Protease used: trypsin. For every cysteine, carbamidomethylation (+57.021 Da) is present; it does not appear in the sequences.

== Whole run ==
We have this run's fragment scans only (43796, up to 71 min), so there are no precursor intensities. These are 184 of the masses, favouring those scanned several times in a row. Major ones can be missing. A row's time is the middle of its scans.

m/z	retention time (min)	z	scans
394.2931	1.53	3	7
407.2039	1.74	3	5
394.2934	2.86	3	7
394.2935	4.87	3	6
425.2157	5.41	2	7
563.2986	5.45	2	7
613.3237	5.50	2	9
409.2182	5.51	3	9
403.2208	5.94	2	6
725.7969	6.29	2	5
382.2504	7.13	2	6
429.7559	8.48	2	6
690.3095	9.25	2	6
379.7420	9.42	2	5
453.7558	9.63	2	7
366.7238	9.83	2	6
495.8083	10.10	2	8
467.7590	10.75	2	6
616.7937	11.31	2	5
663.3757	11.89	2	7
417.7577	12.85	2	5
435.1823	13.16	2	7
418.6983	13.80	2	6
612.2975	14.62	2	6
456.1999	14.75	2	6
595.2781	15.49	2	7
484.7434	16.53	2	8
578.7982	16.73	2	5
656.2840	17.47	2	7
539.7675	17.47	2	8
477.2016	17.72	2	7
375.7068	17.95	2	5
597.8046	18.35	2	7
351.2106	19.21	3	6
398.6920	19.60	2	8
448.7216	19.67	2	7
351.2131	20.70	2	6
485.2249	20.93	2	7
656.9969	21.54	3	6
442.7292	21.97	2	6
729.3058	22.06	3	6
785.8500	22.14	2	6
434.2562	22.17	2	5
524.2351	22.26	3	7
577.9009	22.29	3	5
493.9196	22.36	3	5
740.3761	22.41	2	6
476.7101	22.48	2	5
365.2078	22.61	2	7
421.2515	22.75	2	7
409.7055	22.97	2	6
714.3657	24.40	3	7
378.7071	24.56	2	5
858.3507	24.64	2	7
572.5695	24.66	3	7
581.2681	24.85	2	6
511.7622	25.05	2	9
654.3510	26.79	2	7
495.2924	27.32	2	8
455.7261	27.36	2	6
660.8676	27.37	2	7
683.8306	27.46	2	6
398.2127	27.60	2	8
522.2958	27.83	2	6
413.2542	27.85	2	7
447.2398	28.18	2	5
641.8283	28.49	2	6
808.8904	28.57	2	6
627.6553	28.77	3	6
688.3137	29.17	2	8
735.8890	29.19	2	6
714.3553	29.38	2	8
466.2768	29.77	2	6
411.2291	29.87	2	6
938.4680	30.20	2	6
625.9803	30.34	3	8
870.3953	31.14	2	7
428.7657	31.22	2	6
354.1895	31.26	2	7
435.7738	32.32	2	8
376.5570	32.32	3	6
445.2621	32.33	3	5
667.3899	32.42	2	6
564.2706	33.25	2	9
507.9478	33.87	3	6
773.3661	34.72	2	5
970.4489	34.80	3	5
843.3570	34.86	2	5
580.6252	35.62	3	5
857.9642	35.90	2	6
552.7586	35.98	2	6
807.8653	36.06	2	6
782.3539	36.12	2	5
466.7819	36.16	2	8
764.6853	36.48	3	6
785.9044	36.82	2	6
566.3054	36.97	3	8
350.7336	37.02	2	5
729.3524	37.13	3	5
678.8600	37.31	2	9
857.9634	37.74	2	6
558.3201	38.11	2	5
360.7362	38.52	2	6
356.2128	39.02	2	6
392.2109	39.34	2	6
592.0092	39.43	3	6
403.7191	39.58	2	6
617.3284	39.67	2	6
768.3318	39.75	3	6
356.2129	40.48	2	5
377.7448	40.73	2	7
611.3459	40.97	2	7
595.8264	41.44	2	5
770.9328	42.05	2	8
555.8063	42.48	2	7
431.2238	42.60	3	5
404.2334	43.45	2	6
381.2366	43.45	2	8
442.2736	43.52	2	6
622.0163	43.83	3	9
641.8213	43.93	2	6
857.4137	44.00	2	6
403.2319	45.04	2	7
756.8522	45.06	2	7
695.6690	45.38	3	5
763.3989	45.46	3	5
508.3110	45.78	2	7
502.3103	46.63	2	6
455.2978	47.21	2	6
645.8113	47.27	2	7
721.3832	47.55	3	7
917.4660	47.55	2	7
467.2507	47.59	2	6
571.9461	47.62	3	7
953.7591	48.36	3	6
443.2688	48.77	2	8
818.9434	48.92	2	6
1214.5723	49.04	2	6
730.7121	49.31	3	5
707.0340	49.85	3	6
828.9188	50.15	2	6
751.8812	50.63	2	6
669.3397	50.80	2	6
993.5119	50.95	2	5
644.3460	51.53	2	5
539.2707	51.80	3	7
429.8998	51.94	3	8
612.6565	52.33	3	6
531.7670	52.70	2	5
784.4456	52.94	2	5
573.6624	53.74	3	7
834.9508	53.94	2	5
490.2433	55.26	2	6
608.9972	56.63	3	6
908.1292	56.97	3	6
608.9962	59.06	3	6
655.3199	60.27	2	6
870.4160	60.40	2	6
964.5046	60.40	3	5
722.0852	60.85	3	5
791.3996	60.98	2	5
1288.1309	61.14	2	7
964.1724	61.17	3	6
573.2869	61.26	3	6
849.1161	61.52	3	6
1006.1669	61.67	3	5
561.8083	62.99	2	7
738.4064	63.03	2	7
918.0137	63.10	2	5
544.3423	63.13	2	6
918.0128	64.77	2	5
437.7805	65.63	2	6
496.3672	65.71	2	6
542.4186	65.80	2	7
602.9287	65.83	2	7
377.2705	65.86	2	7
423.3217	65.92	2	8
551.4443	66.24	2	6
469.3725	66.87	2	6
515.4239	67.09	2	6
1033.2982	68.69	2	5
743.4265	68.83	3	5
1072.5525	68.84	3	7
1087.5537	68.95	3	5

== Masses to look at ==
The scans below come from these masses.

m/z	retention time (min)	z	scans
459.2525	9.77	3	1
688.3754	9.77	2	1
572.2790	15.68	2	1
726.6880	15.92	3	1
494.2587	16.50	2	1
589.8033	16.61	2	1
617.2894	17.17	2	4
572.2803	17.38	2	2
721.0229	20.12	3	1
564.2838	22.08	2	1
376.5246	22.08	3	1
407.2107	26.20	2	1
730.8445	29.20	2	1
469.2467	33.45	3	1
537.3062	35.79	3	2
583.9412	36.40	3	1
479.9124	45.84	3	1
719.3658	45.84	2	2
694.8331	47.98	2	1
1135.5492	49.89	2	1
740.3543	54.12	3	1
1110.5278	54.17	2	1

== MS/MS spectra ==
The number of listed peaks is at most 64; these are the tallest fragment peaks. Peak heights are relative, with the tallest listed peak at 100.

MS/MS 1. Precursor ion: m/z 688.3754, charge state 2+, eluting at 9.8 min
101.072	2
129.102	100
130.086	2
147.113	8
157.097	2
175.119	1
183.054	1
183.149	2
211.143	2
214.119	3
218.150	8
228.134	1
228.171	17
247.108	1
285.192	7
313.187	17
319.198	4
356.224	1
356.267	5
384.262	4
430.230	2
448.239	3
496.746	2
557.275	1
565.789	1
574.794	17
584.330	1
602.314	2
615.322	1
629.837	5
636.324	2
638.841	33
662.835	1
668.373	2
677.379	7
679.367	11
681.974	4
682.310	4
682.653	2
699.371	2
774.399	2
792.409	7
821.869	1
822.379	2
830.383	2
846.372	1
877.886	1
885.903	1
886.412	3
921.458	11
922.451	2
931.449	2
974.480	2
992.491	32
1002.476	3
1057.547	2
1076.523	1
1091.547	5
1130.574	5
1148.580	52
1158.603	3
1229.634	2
Putative IDs:
1. VKGVAEDTKETAK - 99%
Ion assignments:
101.072	2	n/a
129.102	100	y1-H2O
130.086	2	y1-NH3
147.113	8	y1
157.097	2	int(GV)
175.119	1	n/a
183.054	1	n/a
183.149	2	n/a
211.143	2	b2-NH3
214.119	3	n/a
218.150	8	y2
228.134	1	int(GVA)
228.171	17	b2
247.108	1	n/a
285.192	7	b3
313.187	17	n/a
319.198	4	y3
356.224	1	n/a
356.267	5	a4
384.262	4	b4
430.230	2	y4-H2O
448.239	3	y4
496.746	2	y9++
557.275	1	n/a
565.789	1	y11-H2O++
574.794	17	y11++
584.330	1	n/a
602.314	2	n/a
615.322	1	b12++
629.837	5	y12-H2O++
636.324	2	n/a
638.841	33	y12++
662.835	1	n/a
668.373	2	n/a
677.379	7	y6
679.367	11	parent-H2O++
681.974	4	n/a
682.310	4	n/a
682.653	2	n/a
699.371	2	b7
774.399	2	y7-H2O
792.409	7	y7
821.869	1	n/a
822.379	2	n/a
830.383	2	n/a
846.372	1	n/a
877.886	1	n/a
885.903	1	n/a
886.412	3	n/a
921.458	11	y8
922.451	2	n/a
931.449	2	n/a
974.480	2	y9-H2O
992.491	32	y9
1002.476	3	n/a
1057.547	2	b10
1076.523	1	n/a
1091.547	5	y10
1130.574	5	y11-H2O
1148.580	52	y11
1158.603	3	b11
1229.634	2	b12

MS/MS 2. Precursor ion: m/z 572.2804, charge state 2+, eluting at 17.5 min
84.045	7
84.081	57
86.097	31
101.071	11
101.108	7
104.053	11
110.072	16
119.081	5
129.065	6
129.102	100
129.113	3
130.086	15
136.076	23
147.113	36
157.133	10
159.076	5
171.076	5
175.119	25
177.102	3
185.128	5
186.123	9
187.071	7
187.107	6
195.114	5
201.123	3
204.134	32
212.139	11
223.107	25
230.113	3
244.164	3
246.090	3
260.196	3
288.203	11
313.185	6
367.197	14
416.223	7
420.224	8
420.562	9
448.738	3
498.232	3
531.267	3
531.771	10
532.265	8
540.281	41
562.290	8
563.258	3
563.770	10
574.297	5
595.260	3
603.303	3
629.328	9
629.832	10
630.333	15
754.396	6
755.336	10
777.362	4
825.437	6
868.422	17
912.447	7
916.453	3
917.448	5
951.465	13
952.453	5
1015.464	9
Putative IDs:
1. KM(ox)IEQMYGK - 99%
Ion assignments:
84.045	7	Imm-E-H2O
84.081	57	Imm-K-NH3
86.097	31	Imm-L/I
101.071	11	Imm-Q
101.108	7	a1
104.053	11	Imm-M
110.072	16	n/a
119.081	5	n/a
129.065	6	n/a
129.102	100	y1-H2O
129.113	3	n/a
130.086	15	y1-NH3
136.076	23	Imm-Y
147.113	36	y1
157.133	10	n/a
159.076	5	n/a
171.076	5	n/a
175.119	25	n/a
177.102	3	n/a
185.128	5	n/a
186.123	9	y2-H2O
187.071	7	n/a
187.107	6	y2-NH3
195.114	5	n/a
201.123	3	n/a
204.134	32	y2
212.139	11	b2-CH4SO
223.107	25	n/a
230.113	3	n/a
244.164	3	n/a
246.090	3	n/a
260.196	3	n/a
288.203	11	n/a
313.185	6	n/a
367.197	14	y3
416.223	7	n/a
420.224	8	n/a
420.562	9	n/a
448.738	3	n/a
498.232	3	y4
531.267	3	n/a
531.771	10	n/a
532.265	8	n/a
540.281	41	parent-CH4SO++
562.290	8	n/a
563.258	3	n/a
563.770	10	parent-NH3++
574.297	5	n/a
595.260	3	n/a
603.303	3	n/a
629.328	9	n/a
629.832	10	n/a
630.333	15	n/a
754.396	6	n/a
755.336	10	y6
777.362	4	b6
825.437	6	n/a
868.422	17	y7
912.447	7	n/a
916.453	3	n/a
917.448	5	n/a
951.465	13	y8-CH4SO
952.453	5	n/a
1015.464	9	y8

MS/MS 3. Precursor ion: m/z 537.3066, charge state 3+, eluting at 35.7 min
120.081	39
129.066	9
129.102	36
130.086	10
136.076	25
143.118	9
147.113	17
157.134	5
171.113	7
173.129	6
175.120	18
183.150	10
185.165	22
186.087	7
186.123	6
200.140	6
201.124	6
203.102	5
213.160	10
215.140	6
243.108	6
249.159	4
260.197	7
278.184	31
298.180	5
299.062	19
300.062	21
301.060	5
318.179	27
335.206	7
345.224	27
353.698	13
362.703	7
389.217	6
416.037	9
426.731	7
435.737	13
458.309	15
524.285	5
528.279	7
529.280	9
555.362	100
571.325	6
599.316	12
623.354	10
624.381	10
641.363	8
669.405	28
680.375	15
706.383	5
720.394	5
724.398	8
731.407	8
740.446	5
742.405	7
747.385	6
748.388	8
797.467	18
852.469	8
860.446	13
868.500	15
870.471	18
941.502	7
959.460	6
Putative IDs:
1. EGLKNVTAGANPIGIR - 99%
Ion assignments:
120.081	39	n/a
129.066	9	int(AG)
129.102	36	n/a
130.086	10	n/a
136.076	25	n/a
143.118	9	int(GL-CO)
147.113	17	n/a
157.134	5	n/a
171.113	7	int(GL)
173.129	6	int(VT-CO)
175.120	18	y1
183.150	10	n/a
185.165	22	n/a
186.087	7	int(AN)
186.123	6	n/a
200.140	6	n/a
201.124	6	int(VT)
203.102	5	n/a
213.160	10	n/a
215.140	6	n/a
243.108	6	int(GAN)
249.159	4	n/a
260.197	7	n/a
278.184	31	y5++
298.180	5	n/a
299.062	19	n/a
300.062	21	n/a
301.060	5	n/a
318.179	27	n/a
335.206	7	y6++
345.224	27	y3
353.698	13	n/a
362.703	7	b7-H2O++
389.217	6	n/a
416.037	9	n/a
426.731	7	b9-H2O++
435.737	13	b9++
458.309	15	y4
524.285	5	b5-H2O
528.279	7	b11++
529.280	9	n/a
555.362	100	y5
571.325	6	n/a
599.316	12	n/a
623.354	10	b6-H2O
624.381	10	n/a
641.363	8	b6
669.405	28	y6
680.375	15	n/a
706.383	5	n/a
720.394	5	n/a
724.398	8	b7-H2O
731.407	8	n/a
740.446	5	y7
742.405	7	b7
747.385	6	n/a
748.388	8	n/a
797.467	18	y8
852.469	8	n/a
860.446	13	n/a
868.500	15	y9
870.471	18	b9
941.502	7	b10
959.460	6	n/a

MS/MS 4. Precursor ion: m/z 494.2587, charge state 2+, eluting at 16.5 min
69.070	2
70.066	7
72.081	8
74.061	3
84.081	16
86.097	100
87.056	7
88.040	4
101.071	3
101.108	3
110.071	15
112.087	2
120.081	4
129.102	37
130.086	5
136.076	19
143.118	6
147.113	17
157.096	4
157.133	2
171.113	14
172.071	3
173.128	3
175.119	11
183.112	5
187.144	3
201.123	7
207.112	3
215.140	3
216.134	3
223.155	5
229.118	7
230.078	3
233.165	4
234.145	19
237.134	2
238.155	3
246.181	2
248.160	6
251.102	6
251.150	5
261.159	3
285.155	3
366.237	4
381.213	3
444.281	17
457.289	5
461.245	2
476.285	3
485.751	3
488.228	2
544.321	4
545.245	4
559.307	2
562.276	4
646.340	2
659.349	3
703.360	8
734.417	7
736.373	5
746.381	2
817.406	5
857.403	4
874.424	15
Putative IDs:
1. IGNGSDPVTK - 99%
Ion assignments:
69.070	2	n/a
70.066	7	Imm-P
72.081	8	Imm-V
74.061	3	Imm-T
84.081	16	Imm-K-NH3
86.097	100	Imm-L/I
87.056	7	Imm-N
88.040	4	Imm-D
101.071	3	n/a
101.108	3	Imm-K
110.071	15	n/a
112.087	2	n/a
120.081	4	n/a
129.102	37	y1-H2O
130.086	5	y1-NH3
136.076	19	n/a
143.118	6	a2
147.113	17	y1
157.096	4	n/a
157.133	2	n/a
171.113	14	b2
172.071	3	int(GN)
173.128	3	int(VT-CO)
175.119	11	n/a
183.112	5	int(VT-H2O)
187.144	3	n/a
201.123	7	int(VT)
207.112	3	n/a
215.140	3	n/a
216.134	3	n/a
223.155	5	n/a
229.118	7	n/a
230.078	3	n/a
233.165	4	n/a
234.145	19	n/a
237.134	2	n/a
238.155	3	n/a
246.181	2	n/a
248.160	6	y2
251.102	6	n/a
251.150	5	n/a
261.159	3	n/a
285.155	3	b3
366.237	4	n/a
381.213	3	n/a
444.281	17	y4
457.289	5	n/a
461.245	2	n/a
476.285	3	n/a
485.751	3	n/a
488.228	2	n/a
544.321	4	n/a
545.245	4	n/a
559.307	2	y5
562.276	4	n/a
646.340	2	y6
659.349	3	n/a
703.360	8	y7
734.417	7	n/a
736.373	5	n/a
746.381	2	n/a
817.406	5	y8
857.403	4	y9-NH3
874.424	15	y9

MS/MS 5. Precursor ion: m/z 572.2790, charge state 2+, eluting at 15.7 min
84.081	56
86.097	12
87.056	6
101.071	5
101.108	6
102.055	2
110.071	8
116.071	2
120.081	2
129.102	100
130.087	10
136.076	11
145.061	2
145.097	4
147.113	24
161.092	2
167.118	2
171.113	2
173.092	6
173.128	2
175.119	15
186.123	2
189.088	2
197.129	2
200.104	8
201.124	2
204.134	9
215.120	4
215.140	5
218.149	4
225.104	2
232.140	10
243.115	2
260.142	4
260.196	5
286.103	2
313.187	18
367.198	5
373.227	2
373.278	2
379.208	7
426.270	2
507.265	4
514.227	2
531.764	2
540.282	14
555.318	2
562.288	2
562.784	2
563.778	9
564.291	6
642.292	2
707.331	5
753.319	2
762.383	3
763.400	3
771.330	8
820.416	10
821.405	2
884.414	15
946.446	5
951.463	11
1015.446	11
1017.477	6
The same precursor as scan 2, but 2 min earlier. A modification may sit on another residue here, which would move the fragments between the two sites. The peaks in common include scan 2's y1, y2, y3 and y8.
Putative IDs:
1. KMIEQM(ox)YGK - 99%
Ion assignments:
84.081	56	Imm-K-NH3
86.097	12	Imm-L/I
87.056	6	n/a
101.071	5	Imm-Q
101.108	6	a1
102.055	2	Imm-E
110.071	8	n/a
116.071	2	n/a
120.081	2	n/a
129.102	100	y1-H2O
130.087	10	y1-NH3
136.076	11	Imm-Y
145.061	2	n/a
145.097	4	n/a
147.113	24	y1
161.092	2	n/a
167.118	2	n/a
171.113	2	n/a
173.092	6	n/a
173.128	2	n/a
175.119	15	n/a
186.123	2	y2-H2O
189.088	2	n/a
197.129	2	n/a
200.104	8	n/a
201.124	2	n/a
204.134	9	y2
215.120	4	n/a
215.140	5	n/a
218.149	4	n/a
225.104	2	n/a
232.140	10	n/a
243.115	2	b2-NH3
260.142	4	b2
260.196	5	n/a
286.103	2	n/a
313.187	18	n/a
367.198	5	y3
373.227	2	b3
373.278	2	n/a
379.208	7	n/a
426.270	2	n/a
507.265	4	n/a
514.227	2	y4
531.764	2	n/a
540.282	14	parent-CH4SO++
555.318	2	n/a
562.288	2	n/a
562.784	2	n/a
563.778	9	n/a
564.291	6	n/a
642.292	2	y5
707.331	5	y6-CH4SO
753.319	2	y6-H2O
762.383	3	n/a
763.400	3	n/a
771.330	8	y6
820.416	10	y7-CH4SO
821.405	2	n/a
884.414	15	y7
946.446	5	n/a
951.463	11	y8-CH4SO
1015.446	11	y8
1017.477	6	n/a

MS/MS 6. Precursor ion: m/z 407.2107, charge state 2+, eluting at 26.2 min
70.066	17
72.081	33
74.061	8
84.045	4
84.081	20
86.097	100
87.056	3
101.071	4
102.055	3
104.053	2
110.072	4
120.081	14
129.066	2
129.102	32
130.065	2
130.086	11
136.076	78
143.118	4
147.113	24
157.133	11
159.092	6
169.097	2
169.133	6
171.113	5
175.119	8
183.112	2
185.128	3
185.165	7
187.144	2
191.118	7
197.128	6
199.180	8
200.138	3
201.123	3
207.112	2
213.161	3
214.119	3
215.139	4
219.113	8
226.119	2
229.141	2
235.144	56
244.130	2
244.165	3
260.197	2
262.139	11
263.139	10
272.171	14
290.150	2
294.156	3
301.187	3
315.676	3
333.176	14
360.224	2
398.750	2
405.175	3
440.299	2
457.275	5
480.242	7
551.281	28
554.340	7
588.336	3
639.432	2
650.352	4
Putative IDs:
1. YVAFADK - 99%
Ion assignments:
70.066	17	n/a
72.081	33	Imm-V
74.061	8	n/a
84.045	4	n/a
84.081	20	Imm-K-NH3
86.097	100	n/a
87.056	3	n/a
101.071	4	n/a
102.055	3	n/a
104.053	2	n/a
110.072	4	n/a
120.081	14	Imm-F
129.066	2	n/a
129.102	32	y1-H2O
130.065	2	n/a
130.086	11	y1-NH3
136.076	78	Imm-Y
143.118	4	int(VA-CO)
147.113	24	y1
157.133	11	n/a
159.092	6	n/a
169.097	2	n/a
169.133	6	n/a
171.113	5	int(VA)
175.119	8	n/a
183.112	2	n/a
185.128	3	n/a
185.165	7	n/a
187.144	2	n/a
191.118	7	int(AF-CO)
197.128	6	n/a
199.180	8	n/a
200.138	3	n/a
201.123	3	n/a
207.112	2	n/a
213.161	3	n/a
214.119	3	n/a
215.139	4	n/a
219.113	8	int(AF)
226.119	2	n/a
229.141	2	n/a
235.144	56	a2
244.130	2	y2-H2O
244.165	3	n/a
260.197	2	n/a
262.139	11	y2
263.139	10	b2
272.171	14	n/a
290.150	2	int(AFA)
294.156	3	n/a
301.187	3	n/a
315.676	3	n/a
333.176	14	y3
360.224	2	n/a
398.750	2	n/a
405.175	3	int(AFAD)
440.299	2	n/a
457.275	5	n/a
480.242	7	y4
551.281	28	y5
554.340	7	n/a
588.336	3	n/a
639.432	2	n/a
650.352	4	y6

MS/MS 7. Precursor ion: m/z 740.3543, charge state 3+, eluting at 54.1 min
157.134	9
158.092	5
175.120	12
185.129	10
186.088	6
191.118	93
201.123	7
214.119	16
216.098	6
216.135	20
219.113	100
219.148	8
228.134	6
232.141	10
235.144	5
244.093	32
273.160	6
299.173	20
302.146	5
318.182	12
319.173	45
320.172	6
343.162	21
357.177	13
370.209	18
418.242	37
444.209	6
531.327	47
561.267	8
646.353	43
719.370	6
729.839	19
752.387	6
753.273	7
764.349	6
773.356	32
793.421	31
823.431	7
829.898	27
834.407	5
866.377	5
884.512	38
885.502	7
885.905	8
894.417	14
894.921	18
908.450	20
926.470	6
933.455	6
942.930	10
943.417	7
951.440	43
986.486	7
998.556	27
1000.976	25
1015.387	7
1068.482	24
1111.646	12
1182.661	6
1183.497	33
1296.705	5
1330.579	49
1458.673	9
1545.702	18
Putative IDs:
1. AFVNEISKFDCDFDLVSGR - 99%
Ion assignments:
157.134	9	n/a
158.092	5	y1-NH3
175.120	12	y1
185.129	10	n/a
186.088	6	n/a
191.118	93	a2
201.123	7	int(IS)
214.119	16	int(VN)
216.098	6	int(NE-CO)
216.135	20	int(SK)
219.113	100	b2
219.148	8	n/a
228.134	6	n/a
232.141	10	y2
235.144	5	n/a
244.093	32	int(NE)
273.160	6	n/a
299.173	20	n/a
302.146	5	y3-NH3
318.182	12	b3
319.173	45	y3
320.172	6	n/a
343.162	21	int(VNE)
357.177	13	int(NEI)
370.209	18	n/a
418.242	37	y4
444.209	6	int(NEIS)
531.327	47	y5
561.267	8	b5
646.353	43	y6
719.370	6	n/a
729.839	19	y12++
752.387	6	n/a
753.273	7	n/a
764.349	6	y13-H2O++
773.356	32	y13++
793.421	31	y7
823.431	7	n/a
829.898	27	y14++
834.407	5	n/a
866.377	5	n/a
884.512	38	n/a
885.502	7	n/a
885.905	8	y15-NH3++
894.417	14	y15++
894.921	18	y15++ isotope
908.450	20	y8
926.470	6	n/a
933.455	6	n/a
942.930	10	y16-NH3++
943.417	7	n/a
951.440	43	y16++
986.486	7	n/a
998.556	27	n/a
1000.976	25	y17++
1015.387	7	n/a
1068.482	24	y9
1111.646	12	n/a
1182.661	6	n/a
1183.497	33	y10
1296.705	5	n/a
1330.579	49	y11
1458.673	9	y12
1545.702	18	y13

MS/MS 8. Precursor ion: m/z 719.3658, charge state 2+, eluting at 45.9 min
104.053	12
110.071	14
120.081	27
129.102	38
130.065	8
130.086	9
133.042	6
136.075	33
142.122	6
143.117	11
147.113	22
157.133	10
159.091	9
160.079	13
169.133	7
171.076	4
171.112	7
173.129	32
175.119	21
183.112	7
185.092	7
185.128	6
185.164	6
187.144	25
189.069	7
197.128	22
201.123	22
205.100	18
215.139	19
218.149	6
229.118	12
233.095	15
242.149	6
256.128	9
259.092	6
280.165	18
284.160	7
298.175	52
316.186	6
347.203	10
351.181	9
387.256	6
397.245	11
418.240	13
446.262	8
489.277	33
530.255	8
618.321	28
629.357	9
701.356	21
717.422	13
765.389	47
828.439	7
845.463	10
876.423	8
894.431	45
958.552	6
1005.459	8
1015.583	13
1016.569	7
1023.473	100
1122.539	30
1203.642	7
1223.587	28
Putative IDs:
1. LTTVEEFEAATAR - 99%
Ion assignments:
104.053	12	n/a
110.071	14	n/a
120.081	27	Imm-F
129.102	38	n/a
130.065	8	n/a
130.086	9	n/a
133.042	6	n/a
136.075	33	n/a
142.122	6	n/a
143.117	11	n/a
147.113	22	n/a
157.133	10	n/a
159.091	9	n/a
160.079	13	n/a
169.133	7	n/a
171.076	4	n/a
171.112	7	n/a
173.129	32	int(TV-CO)
175.119	21	y1
183.112	7	int(TV-H2O)
185.092	7	n/a
185.128	6	n/a
185.164	6	n/a
187.144	25	a2
189.069	7	n/a
197.128	22	b2-H2O
201.123	22	int(TV)
205.100	18	n/a
215.139	19	b2
218.149	6	n/a
229.118	12	int(VE)
233.095	15	n/a
242.149	6	n/a
256.128	9	n/a
259.092	6	int(EE)
280.165	18	n/a
284.160	7	n/a
298.175	52	b3-H2O
316.186	6	b3
347.203	10	y3
351.181	9	n/a
387.256	6	n/a
397.245	11	b4-H2O
418.240	13	y4
446.262	8	n/a
489.277	33	y5
530.255	8	n/a
618.321	28	y6
629.357	9	n/a
701.356	21	n/a
717.422	13	n/a
765.389	47	y7
828.439	7	n/a
845.463	10	n/a
876.423	8	y8-H2O
894.431	45	y8
958.552	6	n/a
1005.459	8	y9-H2O
1015.583	13	n/a
1016.569	7	n/a
1023.473	100	y9
1122.539	30	y10
1203.642	7	n/a
1223.587	28	y11

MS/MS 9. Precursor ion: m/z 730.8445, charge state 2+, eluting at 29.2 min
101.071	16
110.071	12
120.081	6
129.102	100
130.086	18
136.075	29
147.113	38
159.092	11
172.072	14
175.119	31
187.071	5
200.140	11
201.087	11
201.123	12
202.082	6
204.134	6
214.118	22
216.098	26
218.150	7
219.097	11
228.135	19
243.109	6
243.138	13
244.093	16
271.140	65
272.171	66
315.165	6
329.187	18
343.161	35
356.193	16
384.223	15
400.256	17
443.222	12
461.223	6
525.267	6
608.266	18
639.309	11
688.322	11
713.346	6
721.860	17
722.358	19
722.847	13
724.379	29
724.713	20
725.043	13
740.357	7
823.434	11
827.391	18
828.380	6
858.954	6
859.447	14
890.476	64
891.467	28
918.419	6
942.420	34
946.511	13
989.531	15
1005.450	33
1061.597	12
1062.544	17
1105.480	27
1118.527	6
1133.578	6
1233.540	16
Putative IDs: no confident match

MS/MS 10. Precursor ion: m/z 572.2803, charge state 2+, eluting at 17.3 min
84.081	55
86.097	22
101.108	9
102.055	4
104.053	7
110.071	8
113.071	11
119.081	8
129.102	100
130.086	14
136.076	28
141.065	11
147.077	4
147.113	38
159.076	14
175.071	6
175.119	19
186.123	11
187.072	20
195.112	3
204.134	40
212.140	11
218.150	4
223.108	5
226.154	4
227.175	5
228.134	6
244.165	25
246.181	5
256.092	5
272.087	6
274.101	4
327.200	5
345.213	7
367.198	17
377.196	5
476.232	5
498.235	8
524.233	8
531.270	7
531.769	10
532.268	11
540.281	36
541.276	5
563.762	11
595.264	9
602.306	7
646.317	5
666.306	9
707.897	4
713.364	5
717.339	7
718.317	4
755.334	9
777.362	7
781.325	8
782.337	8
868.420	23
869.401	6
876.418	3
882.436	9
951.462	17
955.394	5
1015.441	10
Same precursor as scan 2 and at about the same time. The peaks in common include that scan's b6, y1, y2, y3, y4, y6, y7 and y8.
Putative IDs:
1. KM(ox)IEQMYGK - 99%
Ion assignments:
84.081	55	Imm-K-NH3
86.097	22	Imm-L/I
101.108	9	a1
102.055	4	Imm-E
104.053	7	Imm-M
110.071	8	n/a
113.071	11	n/a
119.081	8	n/a
129.102	100	y1-H2O
130.086	14	y1-NH3
136.076	28	Imm-Y
141.065	11	n/a
147.077	4	n/a
147.113	38	y1
159.076	14	n/a
175.071	6	n/a
175.119	19	n/a
186.123	11	y2-H2O
187.072	20	n/a
195.112	3	n/a
204.134	40	y2
212.140	11	b2-CH4SO
218.150	4	n/a
223.108	5	n/a
226.154	4	n/a
227.175	5	n/a
228.134	6	n/a
244.165	25	n/a
246.181	5	n/a
256.092	5	n/a
272.087	6	n/a
274.101	4	n/a
327.200	5	n/a
345.213	7	n/a
367.198	17	y3
377.196	5	n/a
476.232	5	n/a
498.235	8	y4
524.233	8	n/a
531.270	7	n/a
531.769	10	n/a
532.268	11	n/a
540.281	36	parent-CH4SO++
541.276	5	n/a
563.762	11	parent-NH3++
595.264	9	n/a
602.306	7	n/a
646.317	5	b5
666.306	9	n/a
707.897	4	n/a
713.364	5	b6-CH4SO
717.339	7	n/a
718.317	4	n/a
755.334	9	y6
777.362	7	b6
781.325	8	n/a
782.337	8	n/a
868.420	23	y7
869.401	6	n/a
876.418	3	n/a
882.436	9	n/a
951.462	17	y8-CH4SO
955.394	5	n/a
1015.441	10	y8

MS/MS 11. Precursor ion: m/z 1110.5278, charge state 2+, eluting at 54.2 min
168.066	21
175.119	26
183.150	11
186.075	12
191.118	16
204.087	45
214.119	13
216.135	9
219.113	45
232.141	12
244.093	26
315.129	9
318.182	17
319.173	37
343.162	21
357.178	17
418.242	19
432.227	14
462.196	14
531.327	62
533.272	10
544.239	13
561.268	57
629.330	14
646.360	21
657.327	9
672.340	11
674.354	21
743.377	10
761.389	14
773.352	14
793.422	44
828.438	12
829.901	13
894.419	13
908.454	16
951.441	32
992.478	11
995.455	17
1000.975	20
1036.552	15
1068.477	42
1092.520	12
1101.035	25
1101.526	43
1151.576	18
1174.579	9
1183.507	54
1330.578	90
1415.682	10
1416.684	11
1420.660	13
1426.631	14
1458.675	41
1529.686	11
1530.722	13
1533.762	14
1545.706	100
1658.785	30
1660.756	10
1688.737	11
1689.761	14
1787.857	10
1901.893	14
Putative IDs:
1. AFVNEISKFDCDFDLVSGR isolated at M+1 - 99%
Ion assignments:
168.066	21	n/a
175.119	26	y1
183.150	11	n/a
186.075	12	n/a
191.118	16	a2
204.087	45	n/a
214.119	13	int(VN)
216.135	9	int(SK)
219.113	45	b2
232.141	12	y2
244.093	26	int(NE)
315.129	9	n/a
318.182	17	b3
319.173	37	y3
343.162	21	int(VNE)
357.178	17	int(NEI)
418.242	19	y4
432.227	14	b4
462.196	14	n/a
531.327	62	y5
533.272	10	a5
544.239	13	b5-NH3
561.268	57	b5
629.330	14	y6-NH3
646.360	21	y6
657.327	9	b6-NH3
672.340	11	n/a
674.354	21	b6
743.377	10	b7-H2O
761.389	14	b7
773.352	14	y13++
793.422	44	y7
828.438	12	n/a
829.901	13	y14++
894.419	13	y15++
908.454	16	y8
951.441	32	y16++
992.478	11	n/a
995.455	17	n/a
1000.975	20	y17++
1036.552	15	b9
1068.477	42	y9
1092.520	12	n/a
1101.035	25	n/a
1101.526	43	parent-NH3++
1151.576	18	b10
1174.579	9	n/a
1183.507	54	y10
1330.578	90	y11
1415.682	10	n/a
1416.684	11	n/a
1420.660	13	n/a
1426.631	14	b12
1458.675	41	y12
1529.686	11	n/a
1530.722	13	n/a
1533.762	14	n/a
1545.706	100	y13
1658.785	30	y14
1660.756	10	n/a
1688.737	11	b14
1689.761	14	n/a
1787.857	10	n/a
1901.893	14	y16

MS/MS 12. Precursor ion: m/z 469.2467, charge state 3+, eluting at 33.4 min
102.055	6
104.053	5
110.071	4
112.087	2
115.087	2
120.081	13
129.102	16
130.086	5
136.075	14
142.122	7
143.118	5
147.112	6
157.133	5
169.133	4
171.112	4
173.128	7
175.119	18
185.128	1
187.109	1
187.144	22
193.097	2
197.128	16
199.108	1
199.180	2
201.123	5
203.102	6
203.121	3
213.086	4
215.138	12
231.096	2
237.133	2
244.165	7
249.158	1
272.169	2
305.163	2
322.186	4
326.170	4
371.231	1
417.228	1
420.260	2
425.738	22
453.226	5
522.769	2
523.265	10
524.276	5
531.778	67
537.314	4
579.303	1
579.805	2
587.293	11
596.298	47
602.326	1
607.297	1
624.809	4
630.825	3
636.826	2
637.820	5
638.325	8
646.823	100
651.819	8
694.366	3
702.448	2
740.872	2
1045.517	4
Putative IDs:
1. ITEPDRQIMFR - 99%
Ion assignments:
102.055	6	Imm-E
104.053	5	Imm-M
110.071	4	n/a
112.087	2	Imm-R-NH3
115.087	2	n/a
120.081	13	Imm-F
129.102	16	n/a
130.086	5	n/a
136.075	14	n/a
142.122	7	n/a
143.118	5	n/a
147.112	6	n/a
157.133	5	n/a
169.133	4	n/a
171.112	4	n/a
173.128	7	n/a
175.119	18	y1
185.128	1	n/a
187.109	1	n/a
187.144	22	a2
193.097	2	n/a
197.128	16	b2-H2O
199.108	1	n/a
199.180	2	n/a
201.123	5	n/a
203.102	6	int(TE-CO)
203.121	3	n/a
213.086	4	int(PD)
215.138	12	b2
231.096	2	int(TE)
237.133	2	n/a
244.165	7	n/a
249.158	1	n/a
272.169	2	n/a
305.163	2	y2-NH3
322.186	4	y2
326.170	4	b3-H2O
371.231	1	n/a
417.228	1	y6-NH3++
420.260	2	n/a
425.738	22	y6++
453.226	5	y3
522.769	2	y8-H2O++
523.265	10	y8-NH3++
524.276	5	n/a
531.778	67	y8++
537.314	4	n/a
579.303	1	n/a
579.805	2	n/a
587.293	11	y9-H2O++
596.298	47	y9++
602.326	1	n/a
607.297	1	n/a
624.809	4	n/a
630.825	3	n/a
636.826	2	n/a
637.820	5	y10-H2O++
638.325	8	n/a
646.823	100	y10++
651.819	8	n/a
694.366	3	y5
702.448	2	n/a
740.872	2	n/a
1045.517	4	y8-NH3

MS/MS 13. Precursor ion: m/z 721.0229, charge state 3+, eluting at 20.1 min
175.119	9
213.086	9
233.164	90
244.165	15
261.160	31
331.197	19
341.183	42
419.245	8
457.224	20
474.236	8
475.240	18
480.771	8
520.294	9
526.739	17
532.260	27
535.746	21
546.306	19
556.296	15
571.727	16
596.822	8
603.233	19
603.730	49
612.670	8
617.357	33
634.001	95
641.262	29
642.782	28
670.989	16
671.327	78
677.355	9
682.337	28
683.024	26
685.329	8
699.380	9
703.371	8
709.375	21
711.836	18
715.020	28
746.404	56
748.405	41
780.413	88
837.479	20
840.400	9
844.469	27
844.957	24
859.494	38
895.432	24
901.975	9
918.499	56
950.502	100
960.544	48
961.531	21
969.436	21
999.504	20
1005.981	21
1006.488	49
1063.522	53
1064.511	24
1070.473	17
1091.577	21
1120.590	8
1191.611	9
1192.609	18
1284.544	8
Putative IDs:
1. EGRNPQTGETMTIEASKSPK - 99%
Ion assignments:
175.119	9	n/a
213.086	9	n/a
233.164	90	n/a
244.165	15	y2
261.160	31	n/a
331.197	19	y3
341.183	42	n/a
419.245	8	n/a
457.224	20	b4
474.236	8	n/a
475.240	18	n/a
480.771	8	y9++
520.294	9	n/a
526.739	17	b10-H2O++
532.260	27	n/a
535.746	21	b10++
546.306	19	n/a
556.296	15	n/a
571.727	16	n/a
596.822	8	y11++
603.233	19	n/a
603.730	49	n/a
612.670	8	n/a
617.357	33	y6
634.001	95	n/a
641.262	29	n/a
642.782	28	b12-H2O++
670.989	16	n/a
671.327	78	n/a
677.355	9	n/a
682.337	28	b6
683.024	26	n/a
685.329	8	n/a
699.380	9	n/a
703.371	8	n/a
709.375	21	n/a
711.836	18	n/a
715.020	28	parent-H2O+++
746.404	56	y7
748.405	41	n/a
780.413	88	n/a
837.479	20	n/a
840.400	9	b8
844.469	27	n/a
844.957	24	n/a
859.494	38	y8
895.432	24	n/a
901.975	9	n/a
918.499	56	n/a
950.502	100	n/a
960.544	48	y9
961.531	21	n/a
969.436	21	b9
999.504	20	n/a
1005.981	21	n/a
1006.488	49	n/a
1063.522	53	n/a
1064.511	24	n/a
1070.473	17	b10
1091.577	21	y10
1120.590	8	n/a
1191.611	9	n/a
1192.609	18	y11
1284.544	8	b12-H2O

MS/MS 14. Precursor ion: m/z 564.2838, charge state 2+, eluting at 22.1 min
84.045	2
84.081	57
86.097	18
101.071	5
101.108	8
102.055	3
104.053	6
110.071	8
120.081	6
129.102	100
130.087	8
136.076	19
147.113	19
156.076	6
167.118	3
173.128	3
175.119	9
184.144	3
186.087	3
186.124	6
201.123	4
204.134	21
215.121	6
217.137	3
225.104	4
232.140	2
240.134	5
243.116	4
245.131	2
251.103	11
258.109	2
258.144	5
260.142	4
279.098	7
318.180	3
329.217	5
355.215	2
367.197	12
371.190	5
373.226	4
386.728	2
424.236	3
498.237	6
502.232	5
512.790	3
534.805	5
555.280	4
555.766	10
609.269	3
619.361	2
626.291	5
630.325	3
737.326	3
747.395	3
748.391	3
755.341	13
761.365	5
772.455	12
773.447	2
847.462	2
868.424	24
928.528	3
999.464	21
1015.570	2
Compared with scan 5, this peptide measures about 15.99 Da lighter. The peaks in common include that scan's b2, b3, y1, y2 and y3. Moved by the same mass: that scan's y4 to 498.237, y5 to 626.291, y6 to 755.341, y7 to 868.424, y8 to 999.464.
Putative IDs:
1. KMIEQMYGK - 99%
Ion assignments:
84.045	2	Imm-E-H2O
84.081	57	Imm-K-NH3
86.097	18	Imm-L/I
101.071	5	Imm-Q
101.108	8	a1
102.055	3	Imm-E
104.053	6	Imm-M
110.071	8	n/a
120.081	6	n/a
129.102	100	y1-H2O
130.087	8	y1-NH3
136.076	19	Imm-Y
147.113	19	y1
156.076	6	n/a
167.118	3	n/a
173.128	3	n/a
175.119	9	n/a
184.144	3	n/a
186.087	3	n/a
186.124	6	y2-H2O
201.123	4	n/a
204.134	21	y2
215.121	6	n/a
217.137	3	int(MI-CO)
225.104	4	n/a
232.140	2	n/a
240.134	5	n/a
243.116	4	b2-NH3
245.131	2	int(MI)
251.103	11	n/a
258.109	2	int(EQ)
258.144	5	n/a
260.142	4	b2
279.098	7	n/a
318.180	3	n/a
329.217	5	n/a
355.215	2	b3-H2O
367.197	12	y3
371.190	5	int(IEQ)
373.226	4	b3
386.728	2	n/a
424.236	3	n/a
498.237	6	y4
502.232	5	int(MIEQ)
512.790	3	n/a
534.805	5	n/a
555.280	4	parent-H2O++
555.766	10	parent-NH3++
609.269	3	y5-NH3
619.361	2	n/a
626.291	5	y5
630.325	3	b5
737.326	3	y6-H2O
747.395	3	n/a
748.391	3	n/a
755.341	13	y6
761.365	5	b6
772.455	12	n/a
773.447	2	n/a
847.462	2	n/a
868.424	24	y7
928.528	3	n/a
999.464	21	y8
1015.570	2	n/a

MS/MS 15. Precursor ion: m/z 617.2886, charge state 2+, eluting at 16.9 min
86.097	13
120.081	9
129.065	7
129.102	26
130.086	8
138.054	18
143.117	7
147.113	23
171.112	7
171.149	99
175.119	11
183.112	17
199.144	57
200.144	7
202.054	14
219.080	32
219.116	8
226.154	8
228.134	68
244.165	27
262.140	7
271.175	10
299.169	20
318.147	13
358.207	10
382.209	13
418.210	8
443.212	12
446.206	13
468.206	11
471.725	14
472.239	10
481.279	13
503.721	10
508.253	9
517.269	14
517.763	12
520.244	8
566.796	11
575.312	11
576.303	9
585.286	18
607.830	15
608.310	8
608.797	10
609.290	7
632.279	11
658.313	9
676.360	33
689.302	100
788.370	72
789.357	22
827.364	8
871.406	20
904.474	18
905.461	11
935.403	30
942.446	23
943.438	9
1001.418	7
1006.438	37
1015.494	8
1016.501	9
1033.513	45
Putative IDs:
1. GAVAM(ox)VGCNNPK - 99%
Ion assignments:
86.097	13	n/a
120.081	9	n/a
129.065	7	b2
129.102	26	y1-H2O
130.086	8	y1-NH3
138.054	18	n/a
143.117	7	n/a
147.113	23	y1
171.112	7	n/a
171.149	99	n/a
175.119	11	n/a
183.112	17	n/a
199.144	57	n/a
200.144	7	n/a
202.054	14	n/a
219.080	32	n/a
219.116	8	n/a
226.154	8	y2-H2O
228.134	68	b3
244.165	27	y2
262.140	7	n/a
271.175	10	a4
299.169	20	b4
318.147	13	int(VAM(ox))
358.207	10	y3
382.209	13	b5-CH4SO
418.210	8	a5
443.212	12	n/a
446.206	13	b5
468.206	11	y8++
471.725	14	y9-CH4SO++
472.239	10	n/a
481.279	13	b6-CH4SO
503.721	10	y9++
508.253	9	n/a
517.269	14	n/a
517.763	12	n/a
520.244	8	n/a
566.796	11	n/a
575.312	11	n/a
576.303	9	n/a
585.286	18	parent-CH4SO++
607.830	15	n/a
608.310	8	n/a
608.797	10	n/a
609.290	7	n/a
632.279	11	y5
658.313	9	n/a
676.360	33	n/a
689.302	100	y6
788.370	72	y7
789.357	22	n/a
827.364	8	n/a
871.406	20	y8-CH4SO
904.474	18	n/a
905.461	11	n/a
935.403	30	y8
942.446	23	y9-CH4SO
943.438	9	n/a
1001.418	7	n/a
1006.438	37	y9
1015.494	8	n/a
1016.501	9	n/a
1033.513	45	n/a

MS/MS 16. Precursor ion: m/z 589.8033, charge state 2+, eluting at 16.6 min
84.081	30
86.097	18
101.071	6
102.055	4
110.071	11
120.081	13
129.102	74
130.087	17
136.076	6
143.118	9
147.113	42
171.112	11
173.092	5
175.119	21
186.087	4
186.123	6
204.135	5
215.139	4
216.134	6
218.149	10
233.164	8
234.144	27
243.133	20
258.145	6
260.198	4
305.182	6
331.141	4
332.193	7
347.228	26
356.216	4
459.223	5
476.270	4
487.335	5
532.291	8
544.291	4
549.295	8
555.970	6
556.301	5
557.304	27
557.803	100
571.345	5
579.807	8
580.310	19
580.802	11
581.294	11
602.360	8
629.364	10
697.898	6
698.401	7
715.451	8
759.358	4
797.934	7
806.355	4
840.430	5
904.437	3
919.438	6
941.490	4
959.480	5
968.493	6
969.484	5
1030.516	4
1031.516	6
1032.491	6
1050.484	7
Putative IDs:
1. FLDRM(ox)PAGQK - 75%
Ion assignments:
84.081	30	Imm-K-NH3
86.097	18	Imm-L/I
101.071	6	Imm-Q
102.055	4	n/a
110.071	11	n/a
120.081	13	Imm-F
129.102	74	y1-H2O
130.087	17	y1-NH3
136.076	6	n/a
143.118	9	n/a
147.113	42	y1
171.112	11	n/a
173.092	5	n/a
175.119	21	n/a
186.087	4	n/a
186.123	6	n/a
204.135	5	n/a
215.139	4	n/a
216.134	6	n/a
218.149	10	n/a
233.164	8	a2
234.144	27	n/a
243.133	20	n/a
258.145	6	y2-NH3
260.198	4	n/a
305.182	6	n/a
331.141	4	n/a
332.193	7	y3
347.228	26	n/a
356.216	4	n/a
459.223	5	n/a
476.270	4	n/a
487.335	5	n/a
532.291	8	b4
544.291	4	n/a
549.295	8	n/a
555.970	6	n/a
556.301	5	n/a
557.304	27	n/a
557.803	100	parent-CH4SO++
571.345	5	n/a
579.807	8	n/a
580.310	19	n/a
580.802	11	parent-H2O++
581.294	11	parent-NH3++
602.360	8	n/a
629.364	10	n/a
697.898	6	n/a
698.401	7	n/a
715.451	8	n/a
759.358	4	b6-NH3
797.934	7	n/a
806.355	4	n/a
840.430	5	b8-CH4SO
904.437	3	b8
919.438	6	n/a
941.490	4	n/a
959.480	5	n/a
968.493	6	b9-CH4SO
969.484	5	n/a
1030.516	4	n/a
1031.516	6	y9
1032.491	6	b9
1050.484	7	n/a

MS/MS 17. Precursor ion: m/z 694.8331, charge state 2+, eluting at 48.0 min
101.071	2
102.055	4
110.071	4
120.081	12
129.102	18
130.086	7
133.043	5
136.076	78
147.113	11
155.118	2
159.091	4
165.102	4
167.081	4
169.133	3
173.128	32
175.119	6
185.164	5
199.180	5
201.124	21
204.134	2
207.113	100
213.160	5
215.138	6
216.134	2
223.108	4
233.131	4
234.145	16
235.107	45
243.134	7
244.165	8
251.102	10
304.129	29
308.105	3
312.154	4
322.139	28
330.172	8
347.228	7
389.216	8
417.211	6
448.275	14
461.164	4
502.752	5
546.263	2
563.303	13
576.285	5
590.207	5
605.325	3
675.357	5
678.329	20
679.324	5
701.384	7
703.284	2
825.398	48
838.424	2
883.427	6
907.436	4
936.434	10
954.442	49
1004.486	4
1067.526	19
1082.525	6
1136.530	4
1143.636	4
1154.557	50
Putative IDs:
1. AYSLEFDDTLSK - 99%
Ion assignments:
101.071	2	n/a
102.055	4	Imm-E
110.071	4	n/a
120.081	12	Imm-F
129.102	18	y1-H2O
130.086	7	y1-NH3
133.043	5	n/a
136.076	78	Imm-Y
147.113	11	y1
155.118	2	n/a
159.091	4	n/a
165.102	4	n/a
167.081	4	n/a
169.133	3	n/a
173.128	32	int(SL-CO)
175.119	6	n/a
185.164	5	n/a
199.180	5	n/a
201.124	21	int(SL)
204.134	2	n/a
207.113	100	a2
213.160	5	n/a
215.138	6	int(TL)
216.134	2	y2-H2O
223.108	4	int(YS-CO)
233.131	4	n/a
234.145	16	y2
235.107	45	b2
243.134	7	int(LE)
244.165	8	n/a
251.102	10	int(YS)
304.129	29	b3-H2O
308.105	3	n/a
312.154	4	n/a
322.139	28	b3
330.172	8	n/a
347.228	7	y3
389.216	8	n/a
417.211	6	b4-H2O
448.275	14	y4
461.164	4	n/a
502.752	5	n/a
546.263	2	n/a
563.303	13	y5
576.285	5	n/a
590.207	5	n/a
605.325	3	n/a
675.357	5	n/a
678.329	20	y6
679.324	5	n/a
701.384	7	n/a
703.284	2	n/a
825.398	48	y7
838.424	2	n/a
883.427	6	n/a
907.436	4	n/a
936.434	10	y8-H2O
954.442	49	y8
1004.486	4	n/a
1067.526	19	y9
1082.525	6	n/a
1136.530	4	n/a
1143.636	4	n/a
1154.557	50	y10

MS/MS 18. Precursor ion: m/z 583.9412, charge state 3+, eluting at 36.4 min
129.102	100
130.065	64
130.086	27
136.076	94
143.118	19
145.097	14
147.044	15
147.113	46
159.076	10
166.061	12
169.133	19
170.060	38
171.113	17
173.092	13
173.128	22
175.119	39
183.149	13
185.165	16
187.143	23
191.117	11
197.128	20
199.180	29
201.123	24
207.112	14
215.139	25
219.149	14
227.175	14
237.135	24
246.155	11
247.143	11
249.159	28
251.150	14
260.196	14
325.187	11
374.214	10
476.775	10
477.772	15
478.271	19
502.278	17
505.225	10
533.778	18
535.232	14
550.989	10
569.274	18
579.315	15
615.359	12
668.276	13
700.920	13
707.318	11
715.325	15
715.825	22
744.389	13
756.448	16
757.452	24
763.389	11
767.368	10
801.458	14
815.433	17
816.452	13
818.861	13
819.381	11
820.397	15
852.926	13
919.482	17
Putative IDs:
1. LSTIHIEEYECEAR - 90%
Ion assignments:
129.102	100	n/a
130.065	64	n/a
130.086	27	n/a
136.076	94	Imm-Y
143.118	19	n/a
145.097	14	n/a
147.044	15	n/a
147.113	46	n/a
159.076	10	n/a
166.061	12	n/a
169.133	19	n/a
170.060	38	n/a
171.113	17	n/a
173.092	13	n/a
173.128	22	a2
175.119	39	y1
183.149	13	n/a
185.165	16	n/a
187.143	23	n/a
191.117	11	n/a
197.128	20	n/a
199.180	29	n/a
201.123	24	b2
207.112	14	n/a
215.139	25	n/a
219.149	14	n/a
227.175	14	n/a
237.135	24	n/a
246.155	11	y2
247.143	11	n/a
249.159	28	n/a
251.150	14	n/a
260.196	14	n/a
325.187	11	n/a
374.214	10	n/a
476.775	10	n/a
477.772	15	n/a
478.271	19	n/a
502.278	17	n/a
505.225	10	n/a
533.778	18	n/a
535.232	14	y4
550.989	10	n/a
569.274	18	n/a
579.315	15	n/a
615.359	12	n/a
668.276	13	y10++
700.920	13	n/a
707.318	11	n/a
715.325	15	n/a
715.825	22	y11-H2O++
744.389	13	n/a
756.448	16	n/a
757.452	24	n/a
763.389	11	n/a
767.368	10	n/a
801.458	14	n/a
815.433	17	n/a
816.452	13	n/a
818.861	13	y13++
819.381	11	n/a
820.397	15	n/a
852.926	13	n/a
919.482	17	n/a

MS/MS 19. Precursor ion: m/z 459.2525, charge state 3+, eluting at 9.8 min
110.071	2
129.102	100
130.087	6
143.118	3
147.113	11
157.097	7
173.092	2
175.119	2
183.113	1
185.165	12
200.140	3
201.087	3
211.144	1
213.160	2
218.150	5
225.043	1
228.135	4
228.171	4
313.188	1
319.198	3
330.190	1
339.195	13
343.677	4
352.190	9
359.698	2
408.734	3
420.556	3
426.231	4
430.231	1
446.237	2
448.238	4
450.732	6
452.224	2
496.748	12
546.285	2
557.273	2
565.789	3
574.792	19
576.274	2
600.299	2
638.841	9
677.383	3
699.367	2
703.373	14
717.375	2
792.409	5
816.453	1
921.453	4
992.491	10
The same neutral mass as scan 1, in a different charge state and at about the same time. Recurring here: that scan's y4, y6, y7, y8, y9, y9++, y11++ and y12++.
Putative IDs:
1. VKGVAEDTKETAK - 99%
Ion assignments:
110.071	2	n/a
129.102	100	y1-H2O
130.087	6	y1-NH3
143.118	3	n/a
147.113	11	y1
157.097	7	n/a
173.092	2	n/a
175.119	2	n/a
183.113	1	n/a
185.165	12	n/a
200.140	3	y2-H2O
201.087	3	n/a
211.144	1	b2-NH3
213.160	2	n/a
218.150	5	y2
225.043	1	n/a
228.135	4	int(GVA)
228.171	4	b2
313.188	1	n/a
319.198	3	y3
330.190	1	y6-H2O++
339.195	13	y6++
343.677	4	n/a
352.190	9	n/a
359.698	2	n/a
408.734	3	n/a
420.556	3	n/a
426.231	4	y12+++
430.231	1	y4-H2O
446.237	2	n/a
448.238	4	y4
450.732	6	n/a
452.224	2	y8-H2O++
496.748	12	y9++
546.285	2	y10++
557.273	2	n/a
565.789	3	y11-H2O++
574.792	19	y11++
576.274	2	n/a
600.299	2	n/a
638.841	9	y12++
677.383	3	y6
699.367	2	b7
703.373	14	n/a
717.375	2	n/a
792.409	5	y7
816.453	1	n/a
921.453	4	y8
992.491	10	y9

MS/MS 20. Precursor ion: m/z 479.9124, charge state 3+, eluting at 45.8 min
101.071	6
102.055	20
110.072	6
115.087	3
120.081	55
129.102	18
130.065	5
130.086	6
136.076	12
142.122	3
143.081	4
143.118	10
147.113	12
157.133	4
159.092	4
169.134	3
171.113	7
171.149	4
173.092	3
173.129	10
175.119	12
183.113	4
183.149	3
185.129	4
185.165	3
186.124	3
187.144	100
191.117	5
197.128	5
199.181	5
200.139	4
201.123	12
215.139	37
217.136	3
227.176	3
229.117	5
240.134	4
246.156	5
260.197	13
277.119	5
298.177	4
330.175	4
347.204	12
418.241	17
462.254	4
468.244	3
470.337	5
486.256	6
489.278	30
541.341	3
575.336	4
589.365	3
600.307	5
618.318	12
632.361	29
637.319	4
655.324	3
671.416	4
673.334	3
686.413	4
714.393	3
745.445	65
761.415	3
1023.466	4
The same neutral mass as scan 8, in a different charge state and at about the same time. Shared peaks include scan 8's b2, y1, y3, y4, y5, y6 and y9.
Putative IDs:
1. LTTVEEFEAATAR - 99%
Ion assignments:
101.071	6	n/a
102.055	20	Imm-E
110.072	6	n/a
115.087	3	int(AA-CO)
120.081	55	Imm-F
129.102	18	n/a
130.065	5	n/a
130.086	6	n/a
136.076	12	n/a
142.122	3	n/a
143.081	4	int(AA)
143.118	10	n/a
147.113	12	n/a
157.133	4	n/a
159.092	4	n/a
169.134	3	n/a
171.113	7	n/a
171.149	4	n/a
173.092	3	int(AT)
173.129	10	int(TV-CO)
175.119	12	y1
183.113	4	int(TV-H2O)
183.149	3	n/a
185.129	4	n/a
185.165	3	n/a
186.124	3	n/a
187.144	100	a2
191.117	5	n/a
197.128	5	b2-H2O
199.181	5	n/a
200.139	4	n/a
201.123	12	int(TV)
215.139	37	b2
217.136	3	n/a
227.176	3	n/a
229.117	5	int(VE)
240.134	4	n/a
246.156	5	y2
260.197	13	n/a
277.119	5	int(EF)
298.177	4	b3-H2O
330.175	4	y3-NH3
347.204	12	y3
418.241	17	y4
462.254	4	n/a
468.244	3	n/a
470.337	5	n/a
486.256	6	n/a
489.278	30	y5
541.341	3	n/a
575.336	4	n/a
589.365	3	n/a
600.307	5	y6-H2O
618.318	12	y6
632.361	29	n/a
637.319	4	n/a
655.324	3	b6-H2O
671.416	4	n/a
673.334	3	b6
686.413	4	n/a
714.393	3	n/a
745.445	65	n/a
761.415	3	n/a
1023.466	4	y9

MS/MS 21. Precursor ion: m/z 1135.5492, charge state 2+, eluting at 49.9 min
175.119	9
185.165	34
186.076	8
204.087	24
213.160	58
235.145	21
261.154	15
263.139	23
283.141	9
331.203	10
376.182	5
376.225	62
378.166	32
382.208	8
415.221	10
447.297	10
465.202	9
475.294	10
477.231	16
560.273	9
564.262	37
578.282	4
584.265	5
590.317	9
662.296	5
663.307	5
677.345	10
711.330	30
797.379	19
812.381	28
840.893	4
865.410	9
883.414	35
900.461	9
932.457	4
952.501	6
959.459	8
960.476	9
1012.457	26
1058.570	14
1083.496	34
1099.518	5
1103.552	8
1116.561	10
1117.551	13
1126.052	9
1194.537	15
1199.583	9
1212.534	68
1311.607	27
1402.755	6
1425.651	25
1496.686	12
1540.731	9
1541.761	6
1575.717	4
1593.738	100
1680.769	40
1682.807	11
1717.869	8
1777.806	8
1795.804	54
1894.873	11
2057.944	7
Putative IDs:
1. IVYVDSPANVEAEATFSTDNK - 75%
2. LVYVDSPANVEAEATFSTDNK - 20%
I/L variants: identical fragment masses.
Ion assignments for the leading candidate:
175.119	9	n/a
185.165	34	a2
186.076	8	n/a
204.087	24	n/a
213.160	58	b2
235.145	21	int(VY-CO)
261.154	15	y2
263.139	23	int(VY)
283.141	9	int(PAN)
331.203	10	n/a
376.182	5	y3
376.225	62	b3
378.166	32	int(YVD)
382.208	8	int(PANV)
415.221	10	n/a
447.297	10	a4
465.202	9	int(YVDS)
475.294	10	b4
477.231	16	y4
560.273	9	n/a
564.262	37	y5
578.282	4	n/a
584.265	5	n/a
590.317	9	b5
662.296	5	n/a
663.307	5	n/a
677.345	10	b6
711.330	30	y6
797.379	19	y15++
812.381	28	y7
840.893	4	y16++
865.410	9	y8-H2O
883.414	35	y8
900.461	9	n/a
932.457	4	n/a
952.501	6	n/a
959.459	8	n/a
960.476	9	n/a
1012.457	26	y9
1058.570	14	n/a
1083.496	34	y10
1099.518	5	n/a
1103.552	8	n/a
1116.561	10	n/a
1117.551	13	n/a
1126.052	9	n/a
1194.537	15	y11-H2O
1199.583	9	n/a
1212.534	68	y11
1311.607	27	y12
1402.755	6	n/a
1425.651	25	y13
1496.686	12	y14
1540.731	9	n/a
1541.761	6	b15-H2O
1575.717	4	y15-H2O
1593.738	100	y15
1680.769	40	y16
1682.807	11	n/a
1717.869	8	n/a
1777.806	8	y17-H2O
1795.804	54	y17
1894.873	11	n/a
2057.944	7	y19

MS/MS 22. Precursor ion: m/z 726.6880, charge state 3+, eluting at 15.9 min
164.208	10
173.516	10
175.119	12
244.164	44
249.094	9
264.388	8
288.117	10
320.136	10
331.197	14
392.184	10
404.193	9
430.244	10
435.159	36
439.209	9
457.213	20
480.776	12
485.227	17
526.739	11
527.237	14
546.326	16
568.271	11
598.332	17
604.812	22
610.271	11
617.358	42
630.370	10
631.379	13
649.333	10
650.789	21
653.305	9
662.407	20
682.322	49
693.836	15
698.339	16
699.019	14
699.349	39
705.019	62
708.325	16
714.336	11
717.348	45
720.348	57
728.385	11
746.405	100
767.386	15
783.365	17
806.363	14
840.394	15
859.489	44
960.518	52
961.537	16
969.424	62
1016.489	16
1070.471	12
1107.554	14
Putative IDs:
1. EGRNPQTGETM(ox)TIEASKSPK isolated at M+1 - 99%
Ion assignments:
164.208	10	n/a
173.516	10	n/a
175.119	12	n/a
244.164	44	y2
249.094	9	n/a
264.388	8	n/a
288.117	10	int(TGE)
320.136	10	n/a
331.197	14	y3
392.184	10	b7++
404.193	9	n/a
430.244	10	y8++
435.159	36	n/a
439.209	9	b4-H2O
457.213	20	b4
480.776	12	y9++
485.227	17	b9++
526.739	11	b10-H2O++
527.237	14	b10-NH3++
546.326	16	y5
568.271	11	n/a
598.332	17	n/a
604.812	22	y11++
610.271	11	n/a
617.358	42	y6
630.370	10	n/a
631.379	13	n/a
649.333	10	n/a
650.789	21	b12-H2O++
653.305	9	n/a
662.407	20	n/a
682.322	49	b6
693.836	15	n/a
698.339	16	n/a
699.019	14	n/a
699.349	39	n/a
705.019	62	parent-CH4SO+++
708.325	16	n/a
714.336	11	n/a
717.348	45	n/a
720.348	57	parent-H2O+++
728.385	11	y7-H2O
746.405	100	y7
767.386	15	n/a
783.365	17	b7
806.363	14	n/a
840.394	15	b8
859.489	44	y8
960.518	52	y9
961.537	16	n/a
969.424	62	b9
1016.489	16	n/a
1070.471	12	b10
1107.554	14	y10

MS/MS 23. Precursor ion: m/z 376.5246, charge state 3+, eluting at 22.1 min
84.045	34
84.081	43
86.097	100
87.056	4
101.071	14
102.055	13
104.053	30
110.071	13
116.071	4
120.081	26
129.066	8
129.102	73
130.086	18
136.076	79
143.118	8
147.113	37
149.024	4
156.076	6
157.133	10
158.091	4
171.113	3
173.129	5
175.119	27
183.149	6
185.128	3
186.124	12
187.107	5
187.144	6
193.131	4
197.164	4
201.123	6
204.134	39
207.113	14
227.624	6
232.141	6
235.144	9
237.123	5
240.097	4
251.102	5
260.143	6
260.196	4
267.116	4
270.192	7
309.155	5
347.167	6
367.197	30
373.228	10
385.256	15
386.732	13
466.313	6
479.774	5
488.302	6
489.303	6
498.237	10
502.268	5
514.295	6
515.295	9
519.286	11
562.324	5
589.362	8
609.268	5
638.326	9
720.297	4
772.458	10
The same neutral mass as scan 14, in a different charge state and at about the same time. The peaks in common include scan 14's b2, b3, y1, y2, y3 and y4.
Putative IDs:
1. KMIEQMYGK - 99%
Ion assignments:
84.045	34	Imm-E-H2O
84.081	43	Imm-K-NH3
86.097	100	Imm-L/I
87.056	4	n/a
101.071	14	Imm-Q
102.055	13	Imm-E
104.053	30	Imm-M
110.071	13	n/a
116.071	4	n/a
120.081	26	n/a
129.066	8	n/a
129.102	73	y1-H2O
130.086	18	y1-NH3
136.076	79	Imm-Y
143.118	8	n/a
147.113	37	y1
149.024	4	n/a
156.076	6	n/a
157.133	10	n/a
158.091	4	n/a
171.113	3	n/a
173.129	5	n/a
175.119	27	n/a
183.149	6	n/a
185.128	3	n/a
186.124	12	y2-H2O
187.107	5	y2-NH3
187.144	6	n/a
193.131	4	n/a
197.164	4	n/a
201.123	6	n/a
204.134	39	y2
207.113	14	n/a
227.624	6	n/a
232.141	6	n/a
235.144	9	n/a
237.123	5	n/a
240.097	4	n/a
251.102	5	n/a
260.143	6	b2
260.196	4	n/a
267.116	4	n/a
270.192	7	n/a
309.155	5	n/a
347.167	6	n/a
367.197	30	y3
373.228	10	b3
385.256	15	n/a
386.732	13	n/a
466.313	6	n/a
479.774	5	n/a
488.302	6	n/a
489.303	6	n/a
498.237	10	y4
502.268	5	b4
514.295	6	n/a
515.295	9	n/a
519.286	11	n/a
562.324	5	n/a
589.362	8	n/a
609.268	5	y5-NH3
638.326	9	n/a
720.297	4	n/a
772.458	10	n/a

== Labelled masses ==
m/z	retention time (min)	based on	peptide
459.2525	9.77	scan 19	VKGVAEDTKETAK
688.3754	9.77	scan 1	VKGVAEDTKETAK
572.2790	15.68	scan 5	KMIEQM(ox)YGK
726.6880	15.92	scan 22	EGRNPQTGETM(ox)TIEASKSPK isolated at M+1
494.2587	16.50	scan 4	IGNGSDPVTK
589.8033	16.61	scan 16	FLDRM(ox)PAGQK (uncertain)
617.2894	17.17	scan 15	GAVAM(ox)VGCNNPK
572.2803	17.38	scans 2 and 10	KM(ox)IEQMYGK
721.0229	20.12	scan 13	EGRNPQTGETMTIEASKSPK
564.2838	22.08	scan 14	KMIEQMYGK
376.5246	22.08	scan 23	KMIEQMYGK
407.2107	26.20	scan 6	YVAFADK
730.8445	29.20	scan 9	unknown
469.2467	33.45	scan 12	ITEPDRQIMFR
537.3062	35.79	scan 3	EGLKNVTAGANPIGIR
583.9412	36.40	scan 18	LSTIHIEEYECEAR
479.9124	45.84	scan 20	LTTVEEFEAATAR
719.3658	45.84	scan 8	LTTVEEFEAATAR
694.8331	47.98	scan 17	AYSLEFDDTLSK
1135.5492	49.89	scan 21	IVYVDSPANVEAEATFSTDNK (I or L uncertain)
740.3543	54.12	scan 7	AFVNEISKFDCDFDLVSGR
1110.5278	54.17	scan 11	AFVNEISKFDCDFDLVSGR isolated at M+1